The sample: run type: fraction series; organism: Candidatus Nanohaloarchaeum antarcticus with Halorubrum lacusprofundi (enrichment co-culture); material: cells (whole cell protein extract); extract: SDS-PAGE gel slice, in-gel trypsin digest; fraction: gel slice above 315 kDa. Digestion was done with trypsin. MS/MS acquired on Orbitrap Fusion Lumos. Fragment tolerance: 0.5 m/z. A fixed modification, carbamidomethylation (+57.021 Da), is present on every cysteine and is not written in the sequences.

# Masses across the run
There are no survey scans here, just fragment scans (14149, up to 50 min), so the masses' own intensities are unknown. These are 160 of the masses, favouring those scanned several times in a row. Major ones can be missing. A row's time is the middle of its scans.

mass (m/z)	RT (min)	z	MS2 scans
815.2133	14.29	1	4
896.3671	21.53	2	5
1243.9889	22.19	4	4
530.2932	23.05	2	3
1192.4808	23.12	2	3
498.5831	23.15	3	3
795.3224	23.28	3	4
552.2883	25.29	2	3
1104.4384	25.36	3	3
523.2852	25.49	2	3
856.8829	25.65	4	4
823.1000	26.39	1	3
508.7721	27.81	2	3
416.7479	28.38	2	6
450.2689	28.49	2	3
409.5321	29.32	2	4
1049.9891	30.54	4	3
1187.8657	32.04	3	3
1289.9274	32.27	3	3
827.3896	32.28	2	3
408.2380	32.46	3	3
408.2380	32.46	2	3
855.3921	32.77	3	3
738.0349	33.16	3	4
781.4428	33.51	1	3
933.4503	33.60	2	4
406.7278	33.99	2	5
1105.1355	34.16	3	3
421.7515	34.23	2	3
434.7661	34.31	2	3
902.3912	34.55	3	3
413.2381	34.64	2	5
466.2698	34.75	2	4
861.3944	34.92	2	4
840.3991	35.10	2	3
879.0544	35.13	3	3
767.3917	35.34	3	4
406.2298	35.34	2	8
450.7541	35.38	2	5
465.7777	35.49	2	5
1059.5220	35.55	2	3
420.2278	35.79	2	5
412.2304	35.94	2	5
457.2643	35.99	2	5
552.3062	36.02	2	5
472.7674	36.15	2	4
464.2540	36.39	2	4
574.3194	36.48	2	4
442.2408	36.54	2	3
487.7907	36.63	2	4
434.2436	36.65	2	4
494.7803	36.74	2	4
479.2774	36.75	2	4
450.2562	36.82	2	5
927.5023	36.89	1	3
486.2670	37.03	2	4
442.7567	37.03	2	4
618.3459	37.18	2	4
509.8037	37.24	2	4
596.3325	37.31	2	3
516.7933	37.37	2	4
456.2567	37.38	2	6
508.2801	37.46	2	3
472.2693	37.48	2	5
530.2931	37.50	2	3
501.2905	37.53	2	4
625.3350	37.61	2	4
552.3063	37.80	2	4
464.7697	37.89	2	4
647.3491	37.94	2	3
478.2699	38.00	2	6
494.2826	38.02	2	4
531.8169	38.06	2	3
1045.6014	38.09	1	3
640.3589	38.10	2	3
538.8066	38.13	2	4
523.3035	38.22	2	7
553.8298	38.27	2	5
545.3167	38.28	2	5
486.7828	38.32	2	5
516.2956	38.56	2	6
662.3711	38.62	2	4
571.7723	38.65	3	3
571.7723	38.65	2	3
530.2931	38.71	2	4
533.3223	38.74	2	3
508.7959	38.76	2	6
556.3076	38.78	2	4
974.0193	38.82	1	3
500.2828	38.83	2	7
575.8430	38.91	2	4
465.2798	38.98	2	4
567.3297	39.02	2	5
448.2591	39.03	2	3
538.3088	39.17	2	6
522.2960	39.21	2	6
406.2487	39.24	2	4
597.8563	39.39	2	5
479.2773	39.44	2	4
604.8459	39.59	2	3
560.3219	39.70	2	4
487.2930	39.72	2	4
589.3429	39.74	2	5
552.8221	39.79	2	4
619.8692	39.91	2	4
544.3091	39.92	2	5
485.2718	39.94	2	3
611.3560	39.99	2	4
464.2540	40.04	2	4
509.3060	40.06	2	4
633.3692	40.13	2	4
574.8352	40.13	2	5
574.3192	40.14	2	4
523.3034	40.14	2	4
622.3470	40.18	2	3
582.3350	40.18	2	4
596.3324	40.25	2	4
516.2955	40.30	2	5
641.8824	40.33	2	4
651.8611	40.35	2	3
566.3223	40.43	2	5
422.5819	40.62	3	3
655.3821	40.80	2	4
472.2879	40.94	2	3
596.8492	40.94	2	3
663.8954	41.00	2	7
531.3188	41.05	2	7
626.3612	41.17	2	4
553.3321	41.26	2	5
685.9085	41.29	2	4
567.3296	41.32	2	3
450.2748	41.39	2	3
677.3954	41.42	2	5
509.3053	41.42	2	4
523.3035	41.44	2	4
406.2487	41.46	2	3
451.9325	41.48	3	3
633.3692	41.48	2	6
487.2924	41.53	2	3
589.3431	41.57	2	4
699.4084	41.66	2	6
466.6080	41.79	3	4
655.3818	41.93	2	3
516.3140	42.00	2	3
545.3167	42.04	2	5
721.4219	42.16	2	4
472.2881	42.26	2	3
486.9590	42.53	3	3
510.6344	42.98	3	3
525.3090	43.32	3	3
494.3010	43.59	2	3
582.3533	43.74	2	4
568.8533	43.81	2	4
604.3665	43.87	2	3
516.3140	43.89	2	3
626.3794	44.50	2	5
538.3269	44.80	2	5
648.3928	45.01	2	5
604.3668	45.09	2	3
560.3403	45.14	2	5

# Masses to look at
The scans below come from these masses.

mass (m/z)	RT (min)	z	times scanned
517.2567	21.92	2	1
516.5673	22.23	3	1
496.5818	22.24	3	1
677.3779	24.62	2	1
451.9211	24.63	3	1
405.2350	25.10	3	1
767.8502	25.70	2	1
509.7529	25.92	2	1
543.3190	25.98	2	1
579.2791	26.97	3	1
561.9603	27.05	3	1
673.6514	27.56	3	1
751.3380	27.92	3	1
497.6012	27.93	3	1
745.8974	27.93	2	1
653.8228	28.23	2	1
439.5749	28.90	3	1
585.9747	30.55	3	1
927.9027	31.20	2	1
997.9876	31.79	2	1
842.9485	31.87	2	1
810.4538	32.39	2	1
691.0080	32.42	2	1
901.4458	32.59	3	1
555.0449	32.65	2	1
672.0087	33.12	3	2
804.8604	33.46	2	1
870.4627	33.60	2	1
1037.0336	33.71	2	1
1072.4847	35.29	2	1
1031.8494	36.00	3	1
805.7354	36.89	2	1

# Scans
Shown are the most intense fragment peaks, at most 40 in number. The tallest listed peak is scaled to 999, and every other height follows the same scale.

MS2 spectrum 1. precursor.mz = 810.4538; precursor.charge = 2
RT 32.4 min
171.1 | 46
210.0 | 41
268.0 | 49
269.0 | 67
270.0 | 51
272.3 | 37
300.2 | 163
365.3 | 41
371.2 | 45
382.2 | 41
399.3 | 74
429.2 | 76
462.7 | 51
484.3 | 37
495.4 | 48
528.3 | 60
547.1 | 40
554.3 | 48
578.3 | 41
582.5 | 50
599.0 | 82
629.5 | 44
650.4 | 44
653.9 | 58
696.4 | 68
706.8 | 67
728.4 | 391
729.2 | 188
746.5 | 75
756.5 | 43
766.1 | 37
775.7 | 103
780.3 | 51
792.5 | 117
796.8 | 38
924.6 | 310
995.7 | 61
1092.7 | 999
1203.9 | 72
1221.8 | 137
Peak identities: 728.4 is y7, 924.6 is y9, 995.7 is y10, 1092.7 is y11, 547.1 is y11++, 1221.8 is y12, 171.1 is b2, 300.2 is b3, 399.3 is b4, 528.3 is b5, 696.4 is b7, 1203.9 is y12-H2O, 272.3 is a3, 371.2 is a4
Candidate sequences:
* AVEVEPAPVPANVLSK, probability 0.90

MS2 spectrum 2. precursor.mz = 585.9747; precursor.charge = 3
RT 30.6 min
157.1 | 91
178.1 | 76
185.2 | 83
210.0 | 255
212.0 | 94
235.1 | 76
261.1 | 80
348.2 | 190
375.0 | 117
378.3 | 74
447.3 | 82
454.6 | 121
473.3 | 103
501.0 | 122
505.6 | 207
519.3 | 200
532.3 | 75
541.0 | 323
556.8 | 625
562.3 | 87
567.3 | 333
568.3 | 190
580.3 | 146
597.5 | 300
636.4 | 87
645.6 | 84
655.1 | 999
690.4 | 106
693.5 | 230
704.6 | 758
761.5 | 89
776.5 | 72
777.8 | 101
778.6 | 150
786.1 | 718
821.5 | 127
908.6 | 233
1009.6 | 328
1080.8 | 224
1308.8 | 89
Peak identities: 473.3 is y4, 636.4 is y5, 693.5 is y6, 821.5 is y7, 908.6 is y8, 454.6 is y8++, 1009.6 is y9, 505.6 is y9++, 1080.8 is y10, 541.0 is y10++, 597.5 is y11++, 1308.8 is y12, 655.1 is y12++, 704.6 is y13++, 786.1 is y14++, 556.8 is y15+++, 185.2 is b2, 348.2 is b3, 447.3 is b4, 562.3 is b5, 157.1 is a2 or y1-H2O
Candidate sequences:
* SPYVDLATSQGYKLGR via the M+1 peak, probability 0.99

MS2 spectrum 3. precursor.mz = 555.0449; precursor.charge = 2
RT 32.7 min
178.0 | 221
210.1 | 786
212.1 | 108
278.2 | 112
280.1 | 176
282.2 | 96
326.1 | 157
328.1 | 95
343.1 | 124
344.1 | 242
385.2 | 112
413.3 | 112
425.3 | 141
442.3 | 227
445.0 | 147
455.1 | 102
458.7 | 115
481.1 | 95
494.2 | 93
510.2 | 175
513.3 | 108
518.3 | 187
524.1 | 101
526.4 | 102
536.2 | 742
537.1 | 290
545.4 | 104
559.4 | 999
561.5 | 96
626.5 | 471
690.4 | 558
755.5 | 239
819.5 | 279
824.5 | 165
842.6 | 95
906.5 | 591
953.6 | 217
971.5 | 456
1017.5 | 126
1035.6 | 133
Peak identities: -
Candidate sequences: not identified

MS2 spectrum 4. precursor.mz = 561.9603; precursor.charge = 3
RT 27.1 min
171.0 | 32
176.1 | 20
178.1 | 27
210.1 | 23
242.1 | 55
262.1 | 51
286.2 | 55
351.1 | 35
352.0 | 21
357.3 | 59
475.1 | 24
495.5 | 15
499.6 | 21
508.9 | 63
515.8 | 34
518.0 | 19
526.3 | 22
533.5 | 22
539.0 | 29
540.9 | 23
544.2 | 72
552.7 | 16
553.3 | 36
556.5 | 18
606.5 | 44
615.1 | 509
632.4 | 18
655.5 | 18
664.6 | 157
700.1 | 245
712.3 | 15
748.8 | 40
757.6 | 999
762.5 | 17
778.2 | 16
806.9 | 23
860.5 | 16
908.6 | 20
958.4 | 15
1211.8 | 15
Peak identities: 860.5 is y7, 508.9 is y8++, 615.1 is y10++, 664.6 is y11++, 700.1 is y12++, 757.6 is y13++, 806.9 is y14++, 171.0 is b2, 286.2 is b3, 357.3 is b4, 553.3 is b6
Candidate sequences:
* AVDAVPDRVETENLR, probability 0.99

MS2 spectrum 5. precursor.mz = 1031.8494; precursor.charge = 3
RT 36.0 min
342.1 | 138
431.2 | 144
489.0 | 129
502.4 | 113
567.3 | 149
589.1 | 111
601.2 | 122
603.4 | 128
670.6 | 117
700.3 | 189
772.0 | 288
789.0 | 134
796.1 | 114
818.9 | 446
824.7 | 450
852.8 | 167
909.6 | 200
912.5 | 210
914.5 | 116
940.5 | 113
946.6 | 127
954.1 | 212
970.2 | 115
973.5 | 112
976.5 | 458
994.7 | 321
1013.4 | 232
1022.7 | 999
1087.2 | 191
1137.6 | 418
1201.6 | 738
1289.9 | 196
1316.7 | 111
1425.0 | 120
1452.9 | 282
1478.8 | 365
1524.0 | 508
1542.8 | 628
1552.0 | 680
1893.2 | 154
Peak identities: 431.2 is y4, 502.4 is y5, 976.5 is y9, 489.0 is y9++, 1201.6 is y12, 1316.7 is y13, 1542.8 is y15, 772.0 is y15++, 909.6 is b9, 1022.7 is b10, 589.1 is b12++, 1289.9 is b13, 1452.9 is b14, 1552.0 is b15, 1893.2 is b18, 994.7 is a10, 1425.0 is a14
Candidate sequences:
* VVRPTGELGIPGLYVPEDPGAPDDM(+15.99)AAQGR, probability 0.90

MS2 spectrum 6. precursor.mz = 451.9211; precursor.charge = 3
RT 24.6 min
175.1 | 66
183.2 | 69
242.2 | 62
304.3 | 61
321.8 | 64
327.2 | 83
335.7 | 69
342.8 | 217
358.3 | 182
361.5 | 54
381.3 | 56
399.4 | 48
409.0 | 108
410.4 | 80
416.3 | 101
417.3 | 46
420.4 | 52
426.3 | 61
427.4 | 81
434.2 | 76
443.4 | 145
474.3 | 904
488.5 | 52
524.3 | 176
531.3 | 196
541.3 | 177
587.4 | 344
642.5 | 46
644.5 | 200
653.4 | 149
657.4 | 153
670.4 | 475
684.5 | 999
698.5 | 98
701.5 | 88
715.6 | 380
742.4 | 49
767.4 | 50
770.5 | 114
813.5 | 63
Peak identities: 175.1 is y1, 304.3 is y2, 474.3 is y4, 587.4 is y5, 684.5 is y6, 342.8 is y6++, 813.5 is y7, 427.4 is b4, 541.3 is b5, 670.4 is b6, 335.7 is b6++, 767.4 is b7, 410.4 is b4-NH3, 524.3 is b5-NH3
Candidate sequences:
* KVAQNEPIGIER, probability 0.99

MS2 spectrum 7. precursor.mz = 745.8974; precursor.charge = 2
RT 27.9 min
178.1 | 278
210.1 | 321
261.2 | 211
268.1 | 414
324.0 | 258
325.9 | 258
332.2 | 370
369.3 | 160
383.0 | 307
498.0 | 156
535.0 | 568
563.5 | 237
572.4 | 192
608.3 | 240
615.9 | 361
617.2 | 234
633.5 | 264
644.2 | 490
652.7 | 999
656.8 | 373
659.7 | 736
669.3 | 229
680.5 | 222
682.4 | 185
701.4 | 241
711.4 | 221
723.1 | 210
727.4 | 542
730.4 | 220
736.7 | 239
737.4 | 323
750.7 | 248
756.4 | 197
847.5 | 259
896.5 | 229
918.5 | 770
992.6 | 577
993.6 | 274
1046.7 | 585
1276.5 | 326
Peak identities: 633.5 is y6, 847.5 is y8, 918.5 is y9, 1046.7 is y10, 615.9 is y12++, 680.5 is y13++, 261.2 is b2, 332.2 is b3, 644.2 is b6
Candidate sequences:
* MEALKADVTQGLSK, probability 0.99

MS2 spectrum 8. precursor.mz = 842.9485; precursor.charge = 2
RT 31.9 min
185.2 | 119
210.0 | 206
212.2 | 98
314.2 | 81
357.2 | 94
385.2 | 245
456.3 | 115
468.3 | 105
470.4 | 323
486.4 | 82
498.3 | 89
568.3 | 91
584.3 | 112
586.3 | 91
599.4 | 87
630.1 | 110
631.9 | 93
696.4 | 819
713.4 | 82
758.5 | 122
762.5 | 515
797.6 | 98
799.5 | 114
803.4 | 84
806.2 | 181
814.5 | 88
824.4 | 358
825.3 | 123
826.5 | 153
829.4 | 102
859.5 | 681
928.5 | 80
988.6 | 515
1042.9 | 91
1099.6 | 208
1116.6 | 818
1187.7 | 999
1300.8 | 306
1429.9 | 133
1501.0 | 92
Peak identities: 470.4 is y4, 599.4 is y5, 696.4 is y6, 859.5 is y7, 988.6 is y8, 1116.6 is y9, 1187.7 is y10, 1300.8 is y11, 1429.9 is y12, 1501.0 is y13, 185.2 is b2, 385.2 is b4, 498.3 is b5, 826.5 is b8, 1099.6 is y9-NH3, 357.2 is a4
Candidate sequences:
* IAAELAQEYPEPVVR, probability 0.99

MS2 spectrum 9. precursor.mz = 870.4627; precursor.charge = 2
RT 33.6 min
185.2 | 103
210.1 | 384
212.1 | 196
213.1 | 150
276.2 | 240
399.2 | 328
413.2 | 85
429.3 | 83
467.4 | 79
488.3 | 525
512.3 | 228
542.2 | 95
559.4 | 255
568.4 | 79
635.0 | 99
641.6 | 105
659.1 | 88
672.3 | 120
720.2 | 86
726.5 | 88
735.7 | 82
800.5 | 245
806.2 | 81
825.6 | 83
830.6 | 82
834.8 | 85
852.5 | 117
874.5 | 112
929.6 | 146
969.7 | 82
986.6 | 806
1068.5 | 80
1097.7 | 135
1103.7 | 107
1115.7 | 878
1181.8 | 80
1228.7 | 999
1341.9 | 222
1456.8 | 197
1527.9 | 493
Peak identities: 276.2 is y2, 488.3 is y4, 559.4 is y5, 672.3 is y6, 800.5 is y7, 929.6 is y8, 986.6 is y9, 1115.7 is y10, 1228.7 is y11, 1341.9 is y12, 1456.8 is y13, 1527.9 is y14, 399.2 is b4, 512.3 is b5, 1068.5 is b10, 1181.8 is b11, 542.2 is y5-NH3, 969.7 is y9-NH3, 1097.7 is y10-H2O, 720.2 is y13-H2O++, 185.2 is a2, 726.5 is a7
Candidate sequences:
* IVADIIEGEQLAPDTR, probability 0.99

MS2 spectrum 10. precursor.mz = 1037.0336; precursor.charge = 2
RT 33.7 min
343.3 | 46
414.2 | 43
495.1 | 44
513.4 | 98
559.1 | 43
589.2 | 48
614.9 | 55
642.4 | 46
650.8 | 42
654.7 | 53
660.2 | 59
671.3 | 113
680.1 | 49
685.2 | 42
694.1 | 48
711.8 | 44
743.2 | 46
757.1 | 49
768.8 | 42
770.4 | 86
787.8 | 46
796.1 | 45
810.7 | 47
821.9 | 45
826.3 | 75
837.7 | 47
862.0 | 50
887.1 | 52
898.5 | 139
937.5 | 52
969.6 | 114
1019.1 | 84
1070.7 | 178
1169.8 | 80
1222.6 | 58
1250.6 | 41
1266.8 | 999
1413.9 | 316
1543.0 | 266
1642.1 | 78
Peak identities: 513.4 is y5, 671.3 is y7, 770.4 is y8, 898.5 is y9, 969.6 is y10, 1070.7 is y11, 1169.8 is y12, 1266.8 is y13, 1413.9 is y14, 1543.0 is y15, 1642.1 is y16, 660.2 is b7, 414.2 is b5-H2O, 642.4 is b7-H2O
Candidate sequences:
* ADGSTVEFPVTAQVGTPAAVR, probability 0.99

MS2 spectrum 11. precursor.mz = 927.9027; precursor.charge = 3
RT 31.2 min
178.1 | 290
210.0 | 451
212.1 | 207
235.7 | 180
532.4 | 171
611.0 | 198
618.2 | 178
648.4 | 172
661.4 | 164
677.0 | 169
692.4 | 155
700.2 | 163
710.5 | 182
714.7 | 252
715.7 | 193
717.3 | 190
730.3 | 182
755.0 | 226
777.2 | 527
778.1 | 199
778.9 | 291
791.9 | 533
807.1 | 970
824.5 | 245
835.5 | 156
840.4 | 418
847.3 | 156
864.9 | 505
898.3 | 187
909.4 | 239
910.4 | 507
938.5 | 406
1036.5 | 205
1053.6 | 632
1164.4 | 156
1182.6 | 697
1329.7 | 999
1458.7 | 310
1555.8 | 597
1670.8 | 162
Peak identities: -
Candidate sequences: unidentified

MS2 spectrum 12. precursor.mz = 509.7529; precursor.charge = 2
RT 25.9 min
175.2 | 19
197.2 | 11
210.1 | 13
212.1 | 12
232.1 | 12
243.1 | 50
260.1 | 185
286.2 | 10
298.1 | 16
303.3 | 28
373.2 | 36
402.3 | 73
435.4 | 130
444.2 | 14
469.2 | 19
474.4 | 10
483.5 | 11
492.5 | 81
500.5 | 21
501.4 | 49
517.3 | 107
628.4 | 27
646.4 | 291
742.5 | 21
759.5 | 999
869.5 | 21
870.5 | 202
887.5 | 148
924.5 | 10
Peak identities: 175.2 is y1, 303.3 is y2, 402.3 is y3, 517.3 is y4, 646.4 is y5, 759.5 is y6, 887.5 is y7, 260.1 is b2, 373.2 is b3, 628.4 is y5-H2O, 742.5 is y6-NH3, 869.5 is y7-H2O, 870.5 is y7-NH3, 435.4 is y7-H2O++, 243.1 is b2-NH3, 232.1 is a2
Candidate sequences:
* MQLEDVQR, probability 0.99

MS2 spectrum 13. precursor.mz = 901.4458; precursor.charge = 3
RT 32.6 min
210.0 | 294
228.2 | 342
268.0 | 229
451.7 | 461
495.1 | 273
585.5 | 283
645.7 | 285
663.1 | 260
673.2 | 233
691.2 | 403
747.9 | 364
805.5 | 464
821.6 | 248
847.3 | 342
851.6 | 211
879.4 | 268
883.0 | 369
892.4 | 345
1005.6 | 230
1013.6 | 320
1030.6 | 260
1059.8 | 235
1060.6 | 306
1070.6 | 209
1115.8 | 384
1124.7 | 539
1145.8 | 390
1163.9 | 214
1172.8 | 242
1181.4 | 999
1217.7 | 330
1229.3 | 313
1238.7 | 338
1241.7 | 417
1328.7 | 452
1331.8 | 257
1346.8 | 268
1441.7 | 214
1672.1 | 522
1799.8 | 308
Peak identities: 691.2 is y6, 805.5 is y8, 1030.6 is y10, 1145.8 is y11, 1059.8 is y20++, 1124.7 is y21++, 1181.4 is y22++, 228.2 is b2, 1241.7 is b12, 1672.1 is b15, 1799.8 is b16, 1013.6 is y10-NH3
Candidate sequences:
* LNIIEVDRGSGSWEDQPGGTNSLTR via the M+1 peak, probability 0.90

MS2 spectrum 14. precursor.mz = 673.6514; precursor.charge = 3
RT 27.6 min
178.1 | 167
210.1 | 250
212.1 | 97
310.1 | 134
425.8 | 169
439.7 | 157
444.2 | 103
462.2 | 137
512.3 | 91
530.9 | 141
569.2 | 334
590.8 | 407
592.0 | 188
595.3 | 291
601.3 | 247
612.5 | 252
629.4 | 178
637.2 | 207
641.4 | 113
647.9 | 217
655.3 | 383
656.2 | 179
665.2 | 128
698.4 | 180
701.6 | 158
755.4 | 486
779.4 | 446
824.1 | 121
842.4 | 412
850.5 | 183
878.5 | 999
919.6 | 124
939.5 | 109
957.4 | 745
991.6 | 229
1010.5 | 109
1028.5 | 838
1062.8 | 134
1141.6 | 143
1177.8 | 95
Peak identities: 512.3 is y4, 569.2 is y5, 698.4 is y6, 755.4 is y7, 842.4 is y8, 957.4 is y9, 1028.5 is y10, 1141.6 is y11, 665.2 is b6, 779.4 is b7, 878.5 is b8, 439.7 is b8++, 991.6 is b9, 1177.8 is b11, 1010.5 is y10-H2O, 850.5 is a8
Candidate sequences:
* LIHEN(+0.98)GNVLADSGEGYSSR, probability 0.85
* LIHENGN(+0.98)VLADSGEGYSSR, probability 0.05

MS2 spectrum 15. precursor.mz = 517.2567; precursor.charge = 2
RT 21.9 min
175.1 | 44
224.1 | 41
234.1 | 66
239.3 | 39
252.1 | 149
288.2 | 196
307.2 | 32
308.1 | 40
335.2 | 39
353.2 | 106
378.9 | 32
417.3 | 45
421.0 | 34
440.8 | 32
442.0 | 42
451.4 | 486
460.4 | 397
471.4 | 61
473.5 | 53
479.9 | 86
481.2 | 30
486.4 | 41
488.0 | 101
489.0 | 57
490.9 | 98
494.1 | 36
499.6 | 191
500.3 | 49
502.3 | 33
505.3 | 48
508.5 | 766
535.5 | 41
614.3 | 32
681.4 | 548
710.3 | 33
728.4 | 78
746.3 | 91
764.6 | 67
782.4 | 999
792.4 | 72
Peak identities: 175.1 is y1, 288.2 is y2, 417.3 is y3, 681.4 is y5, 782.4 is y6, 460.4 is y7++, 252.1 is b3, 353.2 is b4, 746.3 is b7, 451.4 is y7-H2O++, 479.9 is y8-H2O++, 234.1 is b3-H2O, 335.2 is b4-H2O, 728.4 is b7-H2O, 224.1 is a3, 508.5 is p-H2O++
Candidate sequences:
* GGHTYTEIR, probability 0.99

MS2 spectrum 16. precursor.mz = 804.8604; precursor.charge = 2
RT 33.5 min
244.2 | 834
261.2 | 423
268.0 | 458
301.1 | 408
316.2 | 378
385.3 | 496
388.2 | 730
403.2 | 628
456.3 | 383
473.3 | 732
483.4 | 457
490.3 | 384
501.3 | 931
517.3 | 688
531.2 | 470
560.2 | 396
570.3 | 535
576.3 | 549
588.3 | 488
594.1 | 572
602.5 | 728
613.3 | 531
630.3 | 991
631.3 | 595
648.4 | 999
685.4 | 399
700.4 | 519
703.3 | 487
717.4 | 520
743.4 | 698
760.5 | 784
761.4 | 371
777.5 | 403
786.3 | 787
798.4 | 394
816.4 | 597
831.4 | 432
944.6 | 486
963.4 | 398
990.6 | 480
Peak identities: -
Candidate sequences: unassigned

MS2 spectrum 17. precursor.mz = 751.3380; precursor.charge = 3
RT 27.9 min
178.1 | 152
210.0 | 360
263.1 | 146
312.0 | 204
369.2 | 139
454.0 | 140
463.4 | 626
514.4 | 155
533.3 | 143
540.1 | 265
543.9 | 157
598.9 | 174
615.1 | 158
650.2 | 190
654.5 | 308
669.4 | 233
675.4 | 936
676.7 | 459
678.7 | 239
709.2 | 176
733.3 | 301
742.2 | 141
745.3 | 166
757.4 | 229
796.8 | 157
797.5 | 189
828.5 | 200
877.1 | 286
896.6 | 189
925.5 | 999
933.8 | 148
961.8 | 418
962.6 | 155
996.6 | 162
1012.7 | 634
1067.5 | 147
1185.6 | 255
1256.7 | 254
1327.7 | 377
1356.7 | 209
Peak identities: 533.3 is y4, 757.4 is y6, 828.5 is y7, 925.5 is y8, 463.4 is y8++, 996.6 is y9, 1067.5 is y10, 598.9 is y11++, 1356.7 is y12, 678.7 is y12++, 796.8 is y14++, 877.1 is y15++, 933.8 is y16++, 961.8 is y17++, 1012.7 is y18++, 675.4 is y18+++, 797.5 is b7, 896.6 is b8, 1185.6 is b10, 1256.7 is b11, 1327.7 is b12
Candidate sequences:
* (+42.01)-SVTGLCHVCEAAPASHTCPR, probability 0.99

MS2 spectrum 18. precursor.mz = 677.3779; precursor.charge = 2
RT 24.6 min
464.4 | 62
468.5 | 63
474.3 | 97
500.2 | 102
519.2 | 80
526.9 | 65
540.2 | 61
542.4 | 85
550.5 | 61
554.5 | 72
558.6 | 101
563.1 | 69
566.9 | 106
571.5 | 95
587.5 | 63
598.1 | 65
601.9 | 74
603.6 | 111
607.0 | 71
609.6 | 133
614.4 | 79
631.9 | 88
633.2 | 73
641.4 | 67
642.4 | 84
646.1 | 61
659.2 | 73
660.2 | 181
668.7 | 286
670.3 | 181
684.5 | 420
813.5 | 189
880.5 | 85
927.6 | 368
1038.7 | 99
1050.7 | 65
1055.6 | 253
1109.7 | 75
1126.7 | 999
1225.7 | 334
Same neutral mass as scan 6, at another charge and at about the same time. Shared peaks include scan 6's b6, y4, y5, y6 and y7.
Peak identities: 474.3 is y4, 587.5 is y5, 684.5 is y6, 813.5 is y7, 927.6 is y8, 464.4 is y8++, 1055.6 is y9, 1126.7 is y10, 1225.7 is y11, 670.3 is b6, 880.5 is b8, 1050.7 is b10, 1038.7 is y9-NH3, 1109.7 is y10-NH3, 642.4 is a6, 668.7 is p-H2O++
Candidate sequences:
* KVAQNEPIGIER, probability 0.99

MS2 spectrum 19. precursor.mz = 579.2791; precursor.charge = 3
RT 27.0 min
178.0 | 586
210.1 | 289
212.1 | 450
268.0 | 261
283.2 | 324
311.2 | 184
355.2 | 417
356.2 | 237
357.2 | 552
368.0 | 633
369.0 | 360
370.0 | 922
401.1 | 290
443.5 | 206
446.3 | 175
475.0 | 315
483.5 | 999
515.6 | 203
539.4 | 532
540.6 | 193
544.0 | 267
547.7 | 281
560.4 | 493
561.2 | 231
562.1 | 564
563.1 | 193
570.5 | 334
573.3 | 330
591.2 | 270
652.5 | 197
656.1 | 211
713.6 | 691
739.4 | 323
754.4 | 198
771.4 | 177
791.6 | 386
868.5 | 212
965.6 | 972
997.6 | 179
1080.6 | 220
Peak identities: 539.4 is y5, 652.5 is y6, 739.4 is y7, 965.6 is y9, 483.5 is y9++, 1080.6 is y10, 591.2 is y11++, 656.1 is y12++, 713.6 is y13++, 791.6 is y15++, 560.4 is y16+++, 212.1 is b3, 311.2 is b4, 771.4 is b8, 997.6 is b10, 868.5 is y8 or b9, 573.3 is p-H2O+++, 540.6 is y5 iso1
Candidate sequences:
* GPGVDETDPESLGHAVR, probability 0.99

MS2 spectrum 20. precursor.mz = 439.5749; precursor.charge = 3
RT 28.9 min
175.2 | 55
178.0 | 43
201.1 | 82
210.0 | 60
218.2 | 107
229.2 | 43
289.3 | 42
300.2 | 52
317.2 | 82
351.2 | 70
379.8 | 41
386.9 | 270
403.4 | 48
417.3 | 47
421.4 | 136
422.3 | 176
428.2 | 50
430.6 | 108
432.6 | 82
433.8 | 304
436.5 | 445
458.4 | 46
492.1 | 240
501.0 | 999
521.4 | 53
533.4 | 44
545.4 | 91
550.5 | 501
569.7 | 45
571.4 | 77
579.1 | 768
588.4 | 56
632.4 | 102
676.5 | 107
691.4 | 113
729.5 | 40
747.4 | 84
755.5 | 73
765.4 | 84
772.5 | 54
Peak identities: 175.2 is y1, 588.4 is y5, 772.5 is y7, 386.9 is y7++, 436.5 is y8++, 501.0 is y9++, 550.5 is y10++, 579.1 is y11++, 218.2 is b2, 317.2 is b3, 545.4 is b5, 729.5 is b7, 571.4 is y5-NH3, 755.5 is y7-NH3, 492.1 is y9-H2O++, 201.1 is b2-NH3, 428.2 is b4-H2O, 289.3 is a3, 433.8 is p-H2O+++
Candidate sequences:
* CGVEVALASVRR, probability 0.99

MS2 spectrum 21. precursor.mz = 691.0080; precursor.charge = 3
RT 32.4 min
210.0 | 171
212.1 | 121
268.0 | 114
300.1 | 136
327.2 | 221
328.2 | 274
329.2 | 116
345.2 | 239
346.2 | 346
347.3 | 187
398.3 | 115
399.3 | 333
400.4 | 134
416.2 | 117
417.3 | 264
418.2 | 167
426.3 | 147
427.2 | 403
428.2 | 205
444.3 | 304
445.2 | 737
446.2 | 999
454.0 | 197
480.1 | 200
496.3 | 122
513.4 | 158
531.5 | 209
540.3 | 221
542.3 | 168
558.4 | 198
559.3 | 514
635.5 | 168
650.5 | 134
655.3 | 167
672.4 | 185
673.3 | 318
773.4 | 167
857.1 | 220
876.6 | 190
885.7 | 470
Peak identities: 876.6 is y7, 857.1 is y15++, 885.7 is y16++, 300.1 is b3, 513.4 is y4-NH3
Candidate sequences:
* ADLGGSEDATYLMQSVQKR via the M+2 peak, probability 0.40
* something else, probability 0.60

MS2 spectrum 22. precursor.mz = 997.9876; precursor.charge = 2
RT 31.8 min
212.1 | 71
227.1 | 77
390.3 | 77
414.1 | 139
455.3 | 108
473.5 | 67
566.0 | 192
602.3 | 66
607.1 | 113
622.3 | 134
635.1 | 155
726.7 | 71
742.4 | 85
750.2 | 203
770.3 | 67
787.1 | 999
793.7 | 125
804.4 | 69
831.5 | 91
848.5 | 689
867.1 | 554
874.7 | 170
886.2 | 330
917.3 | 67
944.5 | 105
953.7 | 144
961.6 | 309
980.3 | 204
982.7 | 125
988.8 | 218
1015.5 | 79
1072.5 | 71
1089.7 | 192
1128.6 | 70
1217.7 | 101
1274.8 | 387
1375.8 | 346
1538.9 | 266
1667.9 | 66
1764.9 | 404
Peak identities: 622.3 is y5, 848.5 is y7, 961.6 is y8, 1089.7 is y9, 1217.7 is y10, 1274.8 is y11, 1375.8 is y12, 1538.9 is y13, 770.3 is y13++, 1667.9 is y14, 1764.9 is y15, 831.5 is y7-NH3, 944.5 is y8-NH3, 1072.5 is y9-NH3, 212.1 is b2-H2O, 602.3 is b5-NH3, 1015.5 is b9-H2O, 1128.6 is b10-H2O, 988.8 is p-H2O++
Candidate sequences:
* QTPEYTGQQLPELNGYR via the M+1 peak, probability 0.99

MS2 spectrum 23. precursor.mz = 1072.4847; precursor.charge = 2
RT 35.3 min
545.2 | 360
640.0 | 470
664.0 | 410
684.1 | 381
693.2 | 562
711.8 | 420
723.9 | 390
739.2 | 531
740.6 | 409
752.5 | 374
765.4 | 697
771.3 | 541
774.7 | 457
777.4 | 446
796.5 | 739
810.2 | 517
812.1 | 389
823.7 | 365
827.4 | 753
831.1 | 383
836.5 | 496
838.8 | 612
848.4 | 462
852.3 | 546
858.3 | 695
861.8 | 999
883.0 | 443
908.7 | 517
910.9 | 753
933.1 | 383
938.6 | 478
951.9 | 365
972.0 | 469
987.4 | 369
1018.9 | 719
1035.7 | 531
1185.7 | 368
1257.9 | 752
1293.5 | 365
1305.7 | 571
Peak identities: -
Candidate sequences: none found

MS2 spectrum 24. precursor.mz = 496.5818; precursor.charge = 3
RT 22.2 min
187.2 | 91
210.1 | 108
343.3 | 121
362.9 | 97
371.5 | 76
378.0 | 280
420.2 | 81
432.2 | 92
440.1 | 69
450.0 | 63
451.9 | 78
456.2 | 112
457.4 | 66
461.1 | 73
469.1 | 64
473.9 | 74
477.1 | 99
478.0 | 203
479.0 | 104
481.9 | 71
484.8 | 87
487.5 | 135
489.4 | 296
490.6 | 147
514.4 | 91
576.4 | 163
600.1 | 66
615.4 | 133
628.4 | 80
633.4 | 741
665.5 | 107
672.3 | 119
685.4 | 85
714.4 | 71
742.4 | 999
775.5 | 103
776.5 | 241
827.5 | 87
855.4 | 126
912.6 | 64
Peak identities: -
Candidate sequences: unidentified

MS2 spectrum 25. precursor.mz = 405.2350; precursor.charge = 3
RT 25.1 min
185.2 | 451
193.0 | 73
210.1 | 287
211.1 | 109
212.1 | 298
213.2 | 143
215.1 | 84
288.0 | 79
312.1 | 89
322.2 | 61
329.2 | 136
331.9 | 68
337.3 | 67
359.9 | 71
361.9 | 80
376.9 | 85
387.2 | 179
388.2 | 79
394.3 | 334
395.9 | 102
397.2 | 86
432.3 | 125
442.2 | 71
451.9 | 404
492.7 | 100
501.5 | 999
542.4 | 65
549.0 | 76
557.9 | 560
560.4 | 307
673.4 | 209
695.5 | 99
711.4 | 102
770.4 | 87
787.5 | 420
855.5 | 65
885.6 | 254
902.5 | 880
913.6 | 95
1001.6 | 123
Peak identities: 432.3 is y3, 560.4 is y4, 673.4 is y5, 337.3 is y5++, 787.5 is y6, 394.3 is y6++, 902.5 is y7, 451.9 is y7++, 1001.6 is y8, 501.5 is y8++, 557.9 is y9++, 542.4 is y4-H2O, 770.4 is y6-NH3, 549.0 is y9-H2O++, 185.2 is a2
Candidate sequences:
* VLVDNLQREK, probability 0.99

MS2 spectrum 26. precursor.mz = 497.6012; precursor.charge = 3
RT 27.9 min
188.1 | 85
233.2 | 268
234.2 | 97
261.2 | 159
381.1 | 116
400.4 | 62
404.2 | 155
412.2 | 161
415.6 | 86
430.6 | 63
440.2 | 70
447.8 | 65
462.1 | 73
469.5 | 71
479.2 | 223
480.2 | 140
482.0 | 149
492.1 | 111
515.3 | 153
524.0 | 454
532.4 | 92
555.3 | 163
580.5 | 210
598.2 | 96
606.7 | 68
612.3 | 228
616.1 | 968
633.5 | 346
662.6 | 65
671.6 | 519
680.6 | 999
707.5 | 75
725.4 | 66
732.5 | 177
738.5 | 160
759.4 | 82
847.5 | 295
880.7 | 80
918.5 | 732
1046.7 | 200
The same neutral mass as scan 7, at another charge and at about the same time. Shared peaks include scan 7's b2, y6, y8, y9, y10, y12++ and y13++.
Peak identities: 234.2 is y2, 404.2 is y4, 532.4 is y5, 633.5 is y6, 732.5 is y7, 847.5 is y8, 918.5 is y9, 1046.7 is y10, 524.0 is y10++, 580.5 is y11++, 616.1 is y12++, 680.6 is y13++, 261.2 is b2, 759.4 is b7, 671.6 is y13-H2O++, 555.3 is b5-H2O, 233.2 is a2
Candidate sequences:
* MEALKADVTQGLSK, probability 0.99

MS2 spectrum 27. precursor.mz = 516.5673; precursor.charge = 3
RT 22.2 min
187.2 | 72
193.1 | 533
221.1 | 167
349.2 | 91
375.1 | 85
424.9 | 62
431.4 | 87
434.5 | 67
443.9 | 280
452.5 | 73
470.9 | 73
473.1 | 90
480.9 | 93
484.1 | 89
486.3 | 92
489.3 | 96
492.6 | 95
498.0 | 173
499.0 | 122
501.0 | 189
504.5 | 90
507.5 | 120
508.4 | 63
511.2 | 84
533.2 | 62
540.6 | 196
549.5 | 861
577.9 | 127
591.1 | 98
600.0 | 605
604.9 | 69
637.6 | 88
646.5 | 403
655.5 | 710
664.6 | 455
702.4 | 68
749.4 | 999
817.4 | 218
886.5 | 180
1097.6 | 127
Peak identities: 489.3 is y4, 749.4 is y6, 375.1 is y6++, 886.5 is y7, 443.9 is y7++, 501.0 is y8++, 1097.6 is y9, 549.5 is y9++, 600.0 is y10++, 664.6 is y11++, 221.1 is b2, 655.5 is y11-H2O++, 193.1 is a2
Candidate sequences:
* GYETPNHPYQGER, probability 0.99

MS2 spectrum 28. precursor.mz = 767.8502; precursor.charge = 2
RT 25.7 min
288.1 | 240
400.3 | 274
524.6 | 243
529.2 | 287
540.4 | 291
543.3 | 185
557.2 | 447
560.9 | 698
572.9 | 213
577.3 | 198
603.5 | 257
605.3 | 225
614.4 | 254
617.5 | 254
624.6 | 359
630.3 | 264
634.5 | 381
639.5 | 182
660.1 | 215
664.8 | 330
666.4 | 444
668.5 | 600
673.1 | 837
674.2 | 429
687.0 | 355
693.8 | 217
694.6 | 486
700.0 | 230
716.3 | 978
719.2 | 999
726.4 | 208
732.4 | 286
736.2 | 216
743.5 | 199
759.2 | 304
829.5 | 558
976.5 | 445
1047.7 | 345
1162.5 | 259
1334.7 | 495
Peak identities: 400.3 is y4, 529.2 is y5, 666.4 is y6, 829.5 is y7, 976.5 is y8, 1047.7 is y9, 524.6 is y9++, 1162.5 is y10, 639.5 is y11++, 1334.7 is y12, 572.9 is y10-H2O++, 630.3 is y11-H2O++, 759.2 is p-H2O++
Candidate sequences:
* VTGDDAFYHEGPAR, probability 0.99

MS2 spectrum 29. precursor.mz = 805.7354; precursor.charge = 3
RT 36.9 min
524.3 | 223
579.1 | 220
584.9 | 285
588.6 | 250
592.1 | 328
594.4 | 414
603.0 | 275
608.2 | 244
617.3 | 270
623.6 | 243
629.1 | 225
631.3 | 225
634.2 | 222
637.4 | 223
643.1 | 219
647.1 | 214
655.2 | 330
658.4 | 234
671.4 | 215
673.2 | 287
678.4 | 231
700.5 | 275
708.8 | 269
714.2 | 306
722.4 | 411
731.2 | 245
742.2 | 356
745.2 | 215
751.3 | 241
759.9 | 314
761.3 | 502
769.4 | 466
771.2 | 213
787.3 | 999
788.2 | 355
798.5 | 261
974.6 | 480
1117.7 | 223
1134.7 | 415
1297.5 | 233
Peak identities: 631.3 is y6, 974.6 is y9, 798.5 is b7, 1117.7 is b10, 769.4 is b13-H2O++, 671.4 is a6, 1134.7 is y10 or b20++
Candidate sequences:
* LNKDDIVFTAYCDVEQASVVK via the M+1 peak, probability 0.85
* something else, probability 0.15

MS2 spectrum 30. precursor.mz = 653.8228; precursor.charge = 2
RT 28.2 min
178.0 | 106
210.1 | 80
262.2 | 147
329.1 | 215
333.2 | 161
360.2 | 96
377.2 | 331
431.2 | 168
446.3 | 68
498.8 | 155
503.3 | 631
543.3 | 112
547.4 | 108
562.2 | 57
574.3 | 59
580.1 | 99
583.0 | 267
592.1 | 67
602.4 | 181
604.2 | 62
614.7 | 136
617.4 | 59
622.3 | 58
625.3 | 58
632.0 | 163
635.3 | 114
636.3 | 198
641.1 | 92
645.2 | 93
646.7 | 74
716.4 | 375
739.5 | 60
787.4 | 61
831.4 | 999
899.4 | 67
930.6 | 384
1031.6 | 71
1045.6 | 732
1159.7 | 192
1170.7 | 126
Peak identities: 333.2 is y3, 446.3 is y4, 503.3 is y5, 602.4 is y6, 716.4 is y7, 831.4 is y8, 930.6 is y9, 1045.6 is y10, 1159.7 is y11, 262.2 is b2, 377.2 is b3, 360.2 is b3-NH3, 574.3 is b5-NH3, 787.4 is b7-NH3, 645.2 is p-H2O++
Candidate sequences:
* FNDVDNVGITGR, probability 0.99

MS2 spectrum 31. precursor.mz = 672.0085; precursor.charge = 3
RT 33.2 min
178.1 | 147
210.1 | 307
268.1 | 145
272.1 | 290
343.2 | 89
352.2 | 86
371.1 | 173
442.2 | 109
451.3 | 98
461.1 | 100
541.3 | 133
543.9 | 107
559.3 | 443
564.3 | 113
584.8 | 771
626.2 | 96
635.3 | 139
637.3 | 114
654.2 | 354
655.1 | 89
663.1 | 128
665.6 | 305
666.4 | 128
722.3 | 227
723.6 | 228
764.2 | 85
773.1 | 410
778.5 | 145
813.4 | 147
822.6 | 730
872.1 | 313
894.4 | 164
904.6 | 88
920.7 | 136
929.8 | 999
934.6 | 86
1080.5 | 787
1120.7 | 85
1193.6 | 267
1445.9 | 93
Peak identities: 559.3 is y5, 722.3 is y6, 894.4 is y8, 1080.5 is y10, 1193.6 is y11, 665.6 is y12++, 723.6 is y13++, 773.1 is y14++, 822.6 is y15++, 872.1 is y16++, 929.8 is y17++, 272.1 is b3, 371.1 is b4, 1120.7 is b11, 813.4 is y15-H2O++, 920.7 is y17-H2O++, 442.2 is a5, 934.6 is b18++ or b9
Candidate sequences:
* GVDVVVDHIGEATYPDSLK, probability 0.99

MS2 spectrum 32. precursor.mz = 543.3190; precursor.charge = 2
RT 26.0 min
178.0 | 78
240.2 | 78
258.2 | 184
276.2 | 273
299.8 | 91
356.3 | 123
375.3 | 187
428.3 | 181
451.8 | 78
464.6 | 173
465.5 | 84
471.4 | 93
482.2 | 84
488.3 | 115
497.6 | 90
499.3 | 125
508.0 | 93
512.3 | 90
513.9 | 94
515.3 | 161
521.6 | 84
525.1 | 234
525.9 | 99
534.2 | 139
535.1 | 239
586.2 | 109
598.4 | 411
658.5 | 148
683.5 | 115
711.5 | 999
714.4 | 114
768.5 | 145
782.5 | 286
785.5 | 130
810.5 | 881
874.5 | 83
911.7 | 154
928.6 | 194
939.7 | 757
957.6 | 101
Peak identities: 276.2 is y2, 375.3 is y3, 488.3 is y4, 658.5 is y6, 428.3 is b4, 499.3 is b5, 598.4 is b6, 299.8 is b6++, 711.5 is b7, 356.3 is b7++, 810.5 is b8, 939.7 is b9, 258.2 is y2-H2O, 482.2 is b5-NH3, 782.5 is a8, 471.4 is y4-NH3 or a5, 534.2 is p-H2O++
Candidate sequences:
* RGVDAVLVEK, probability 0.98

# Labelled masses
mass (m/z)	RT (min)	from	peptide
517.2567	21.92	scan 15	GGHTYTEIR
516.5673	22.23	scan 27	GYETPNHPYQGER
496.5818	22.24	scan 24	unassigned
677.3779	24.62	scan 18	KVAQNEPIGIER
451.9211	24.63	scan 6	KVAQNEPIGIER
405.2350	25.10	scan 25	VLVDNLQREK
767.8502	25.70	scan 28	VTGDDAFYHEGPAR
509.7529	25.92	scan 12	MQLEDVQR
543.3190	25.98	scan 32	RGVDAVLVEK
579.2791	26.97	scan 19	GPGVDETDPESLGHAVR
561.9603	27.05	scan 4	AVDAVPDRVETENLR
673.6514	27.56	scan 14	LIHEN(+0.98)GNVLADSGEGYSSR (site uncertain)
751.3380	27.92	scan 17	(+42.01)-SVTGLCHVCEAAPASHTCPR
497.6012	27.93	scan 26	MEALKADVTQGLSK
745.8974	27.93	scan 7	MEALKADVTQGLSK
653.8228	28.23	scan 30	FNDVDNVGITGR
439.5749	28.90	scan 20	CGVEVALASVRR
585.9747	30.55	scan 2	SPYVDLATSQGYKLGR via the M+1 peak
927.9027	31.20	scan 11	unassigned
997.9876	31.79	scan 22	QTPEYTGQQLPELNGYR via the M+1 peak
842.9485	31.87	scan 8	IAAELAQEYPEPVVR
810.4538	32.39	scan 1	AVEVEPAPVPANVLSK
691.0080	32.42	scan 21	ADLGGSEDATYLMQSVQKR via the M+2 peak (only a guess)
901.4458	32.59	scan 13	LNIIEVDRGSGSWEDQPGGTNSLTR via the M+1 peak
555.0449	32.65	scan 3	unassigned
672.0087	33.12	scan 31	GVDVVVDHIGEATYPDSLK
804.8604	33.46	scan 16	unassigned
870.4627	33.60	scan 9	IVADIIEGEQLAPDTR
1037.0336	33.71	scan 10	ADGSTVEFPVTAQVGTPAAVR
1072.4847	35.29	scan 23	unassigned
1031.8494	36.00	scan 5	VVRPTGELGIPGLYVPEDPGAPDDM(+15.99)AAQGR
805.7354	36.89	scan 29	LNKDDIVFTAYCDVEQASVVK via the M+1 peak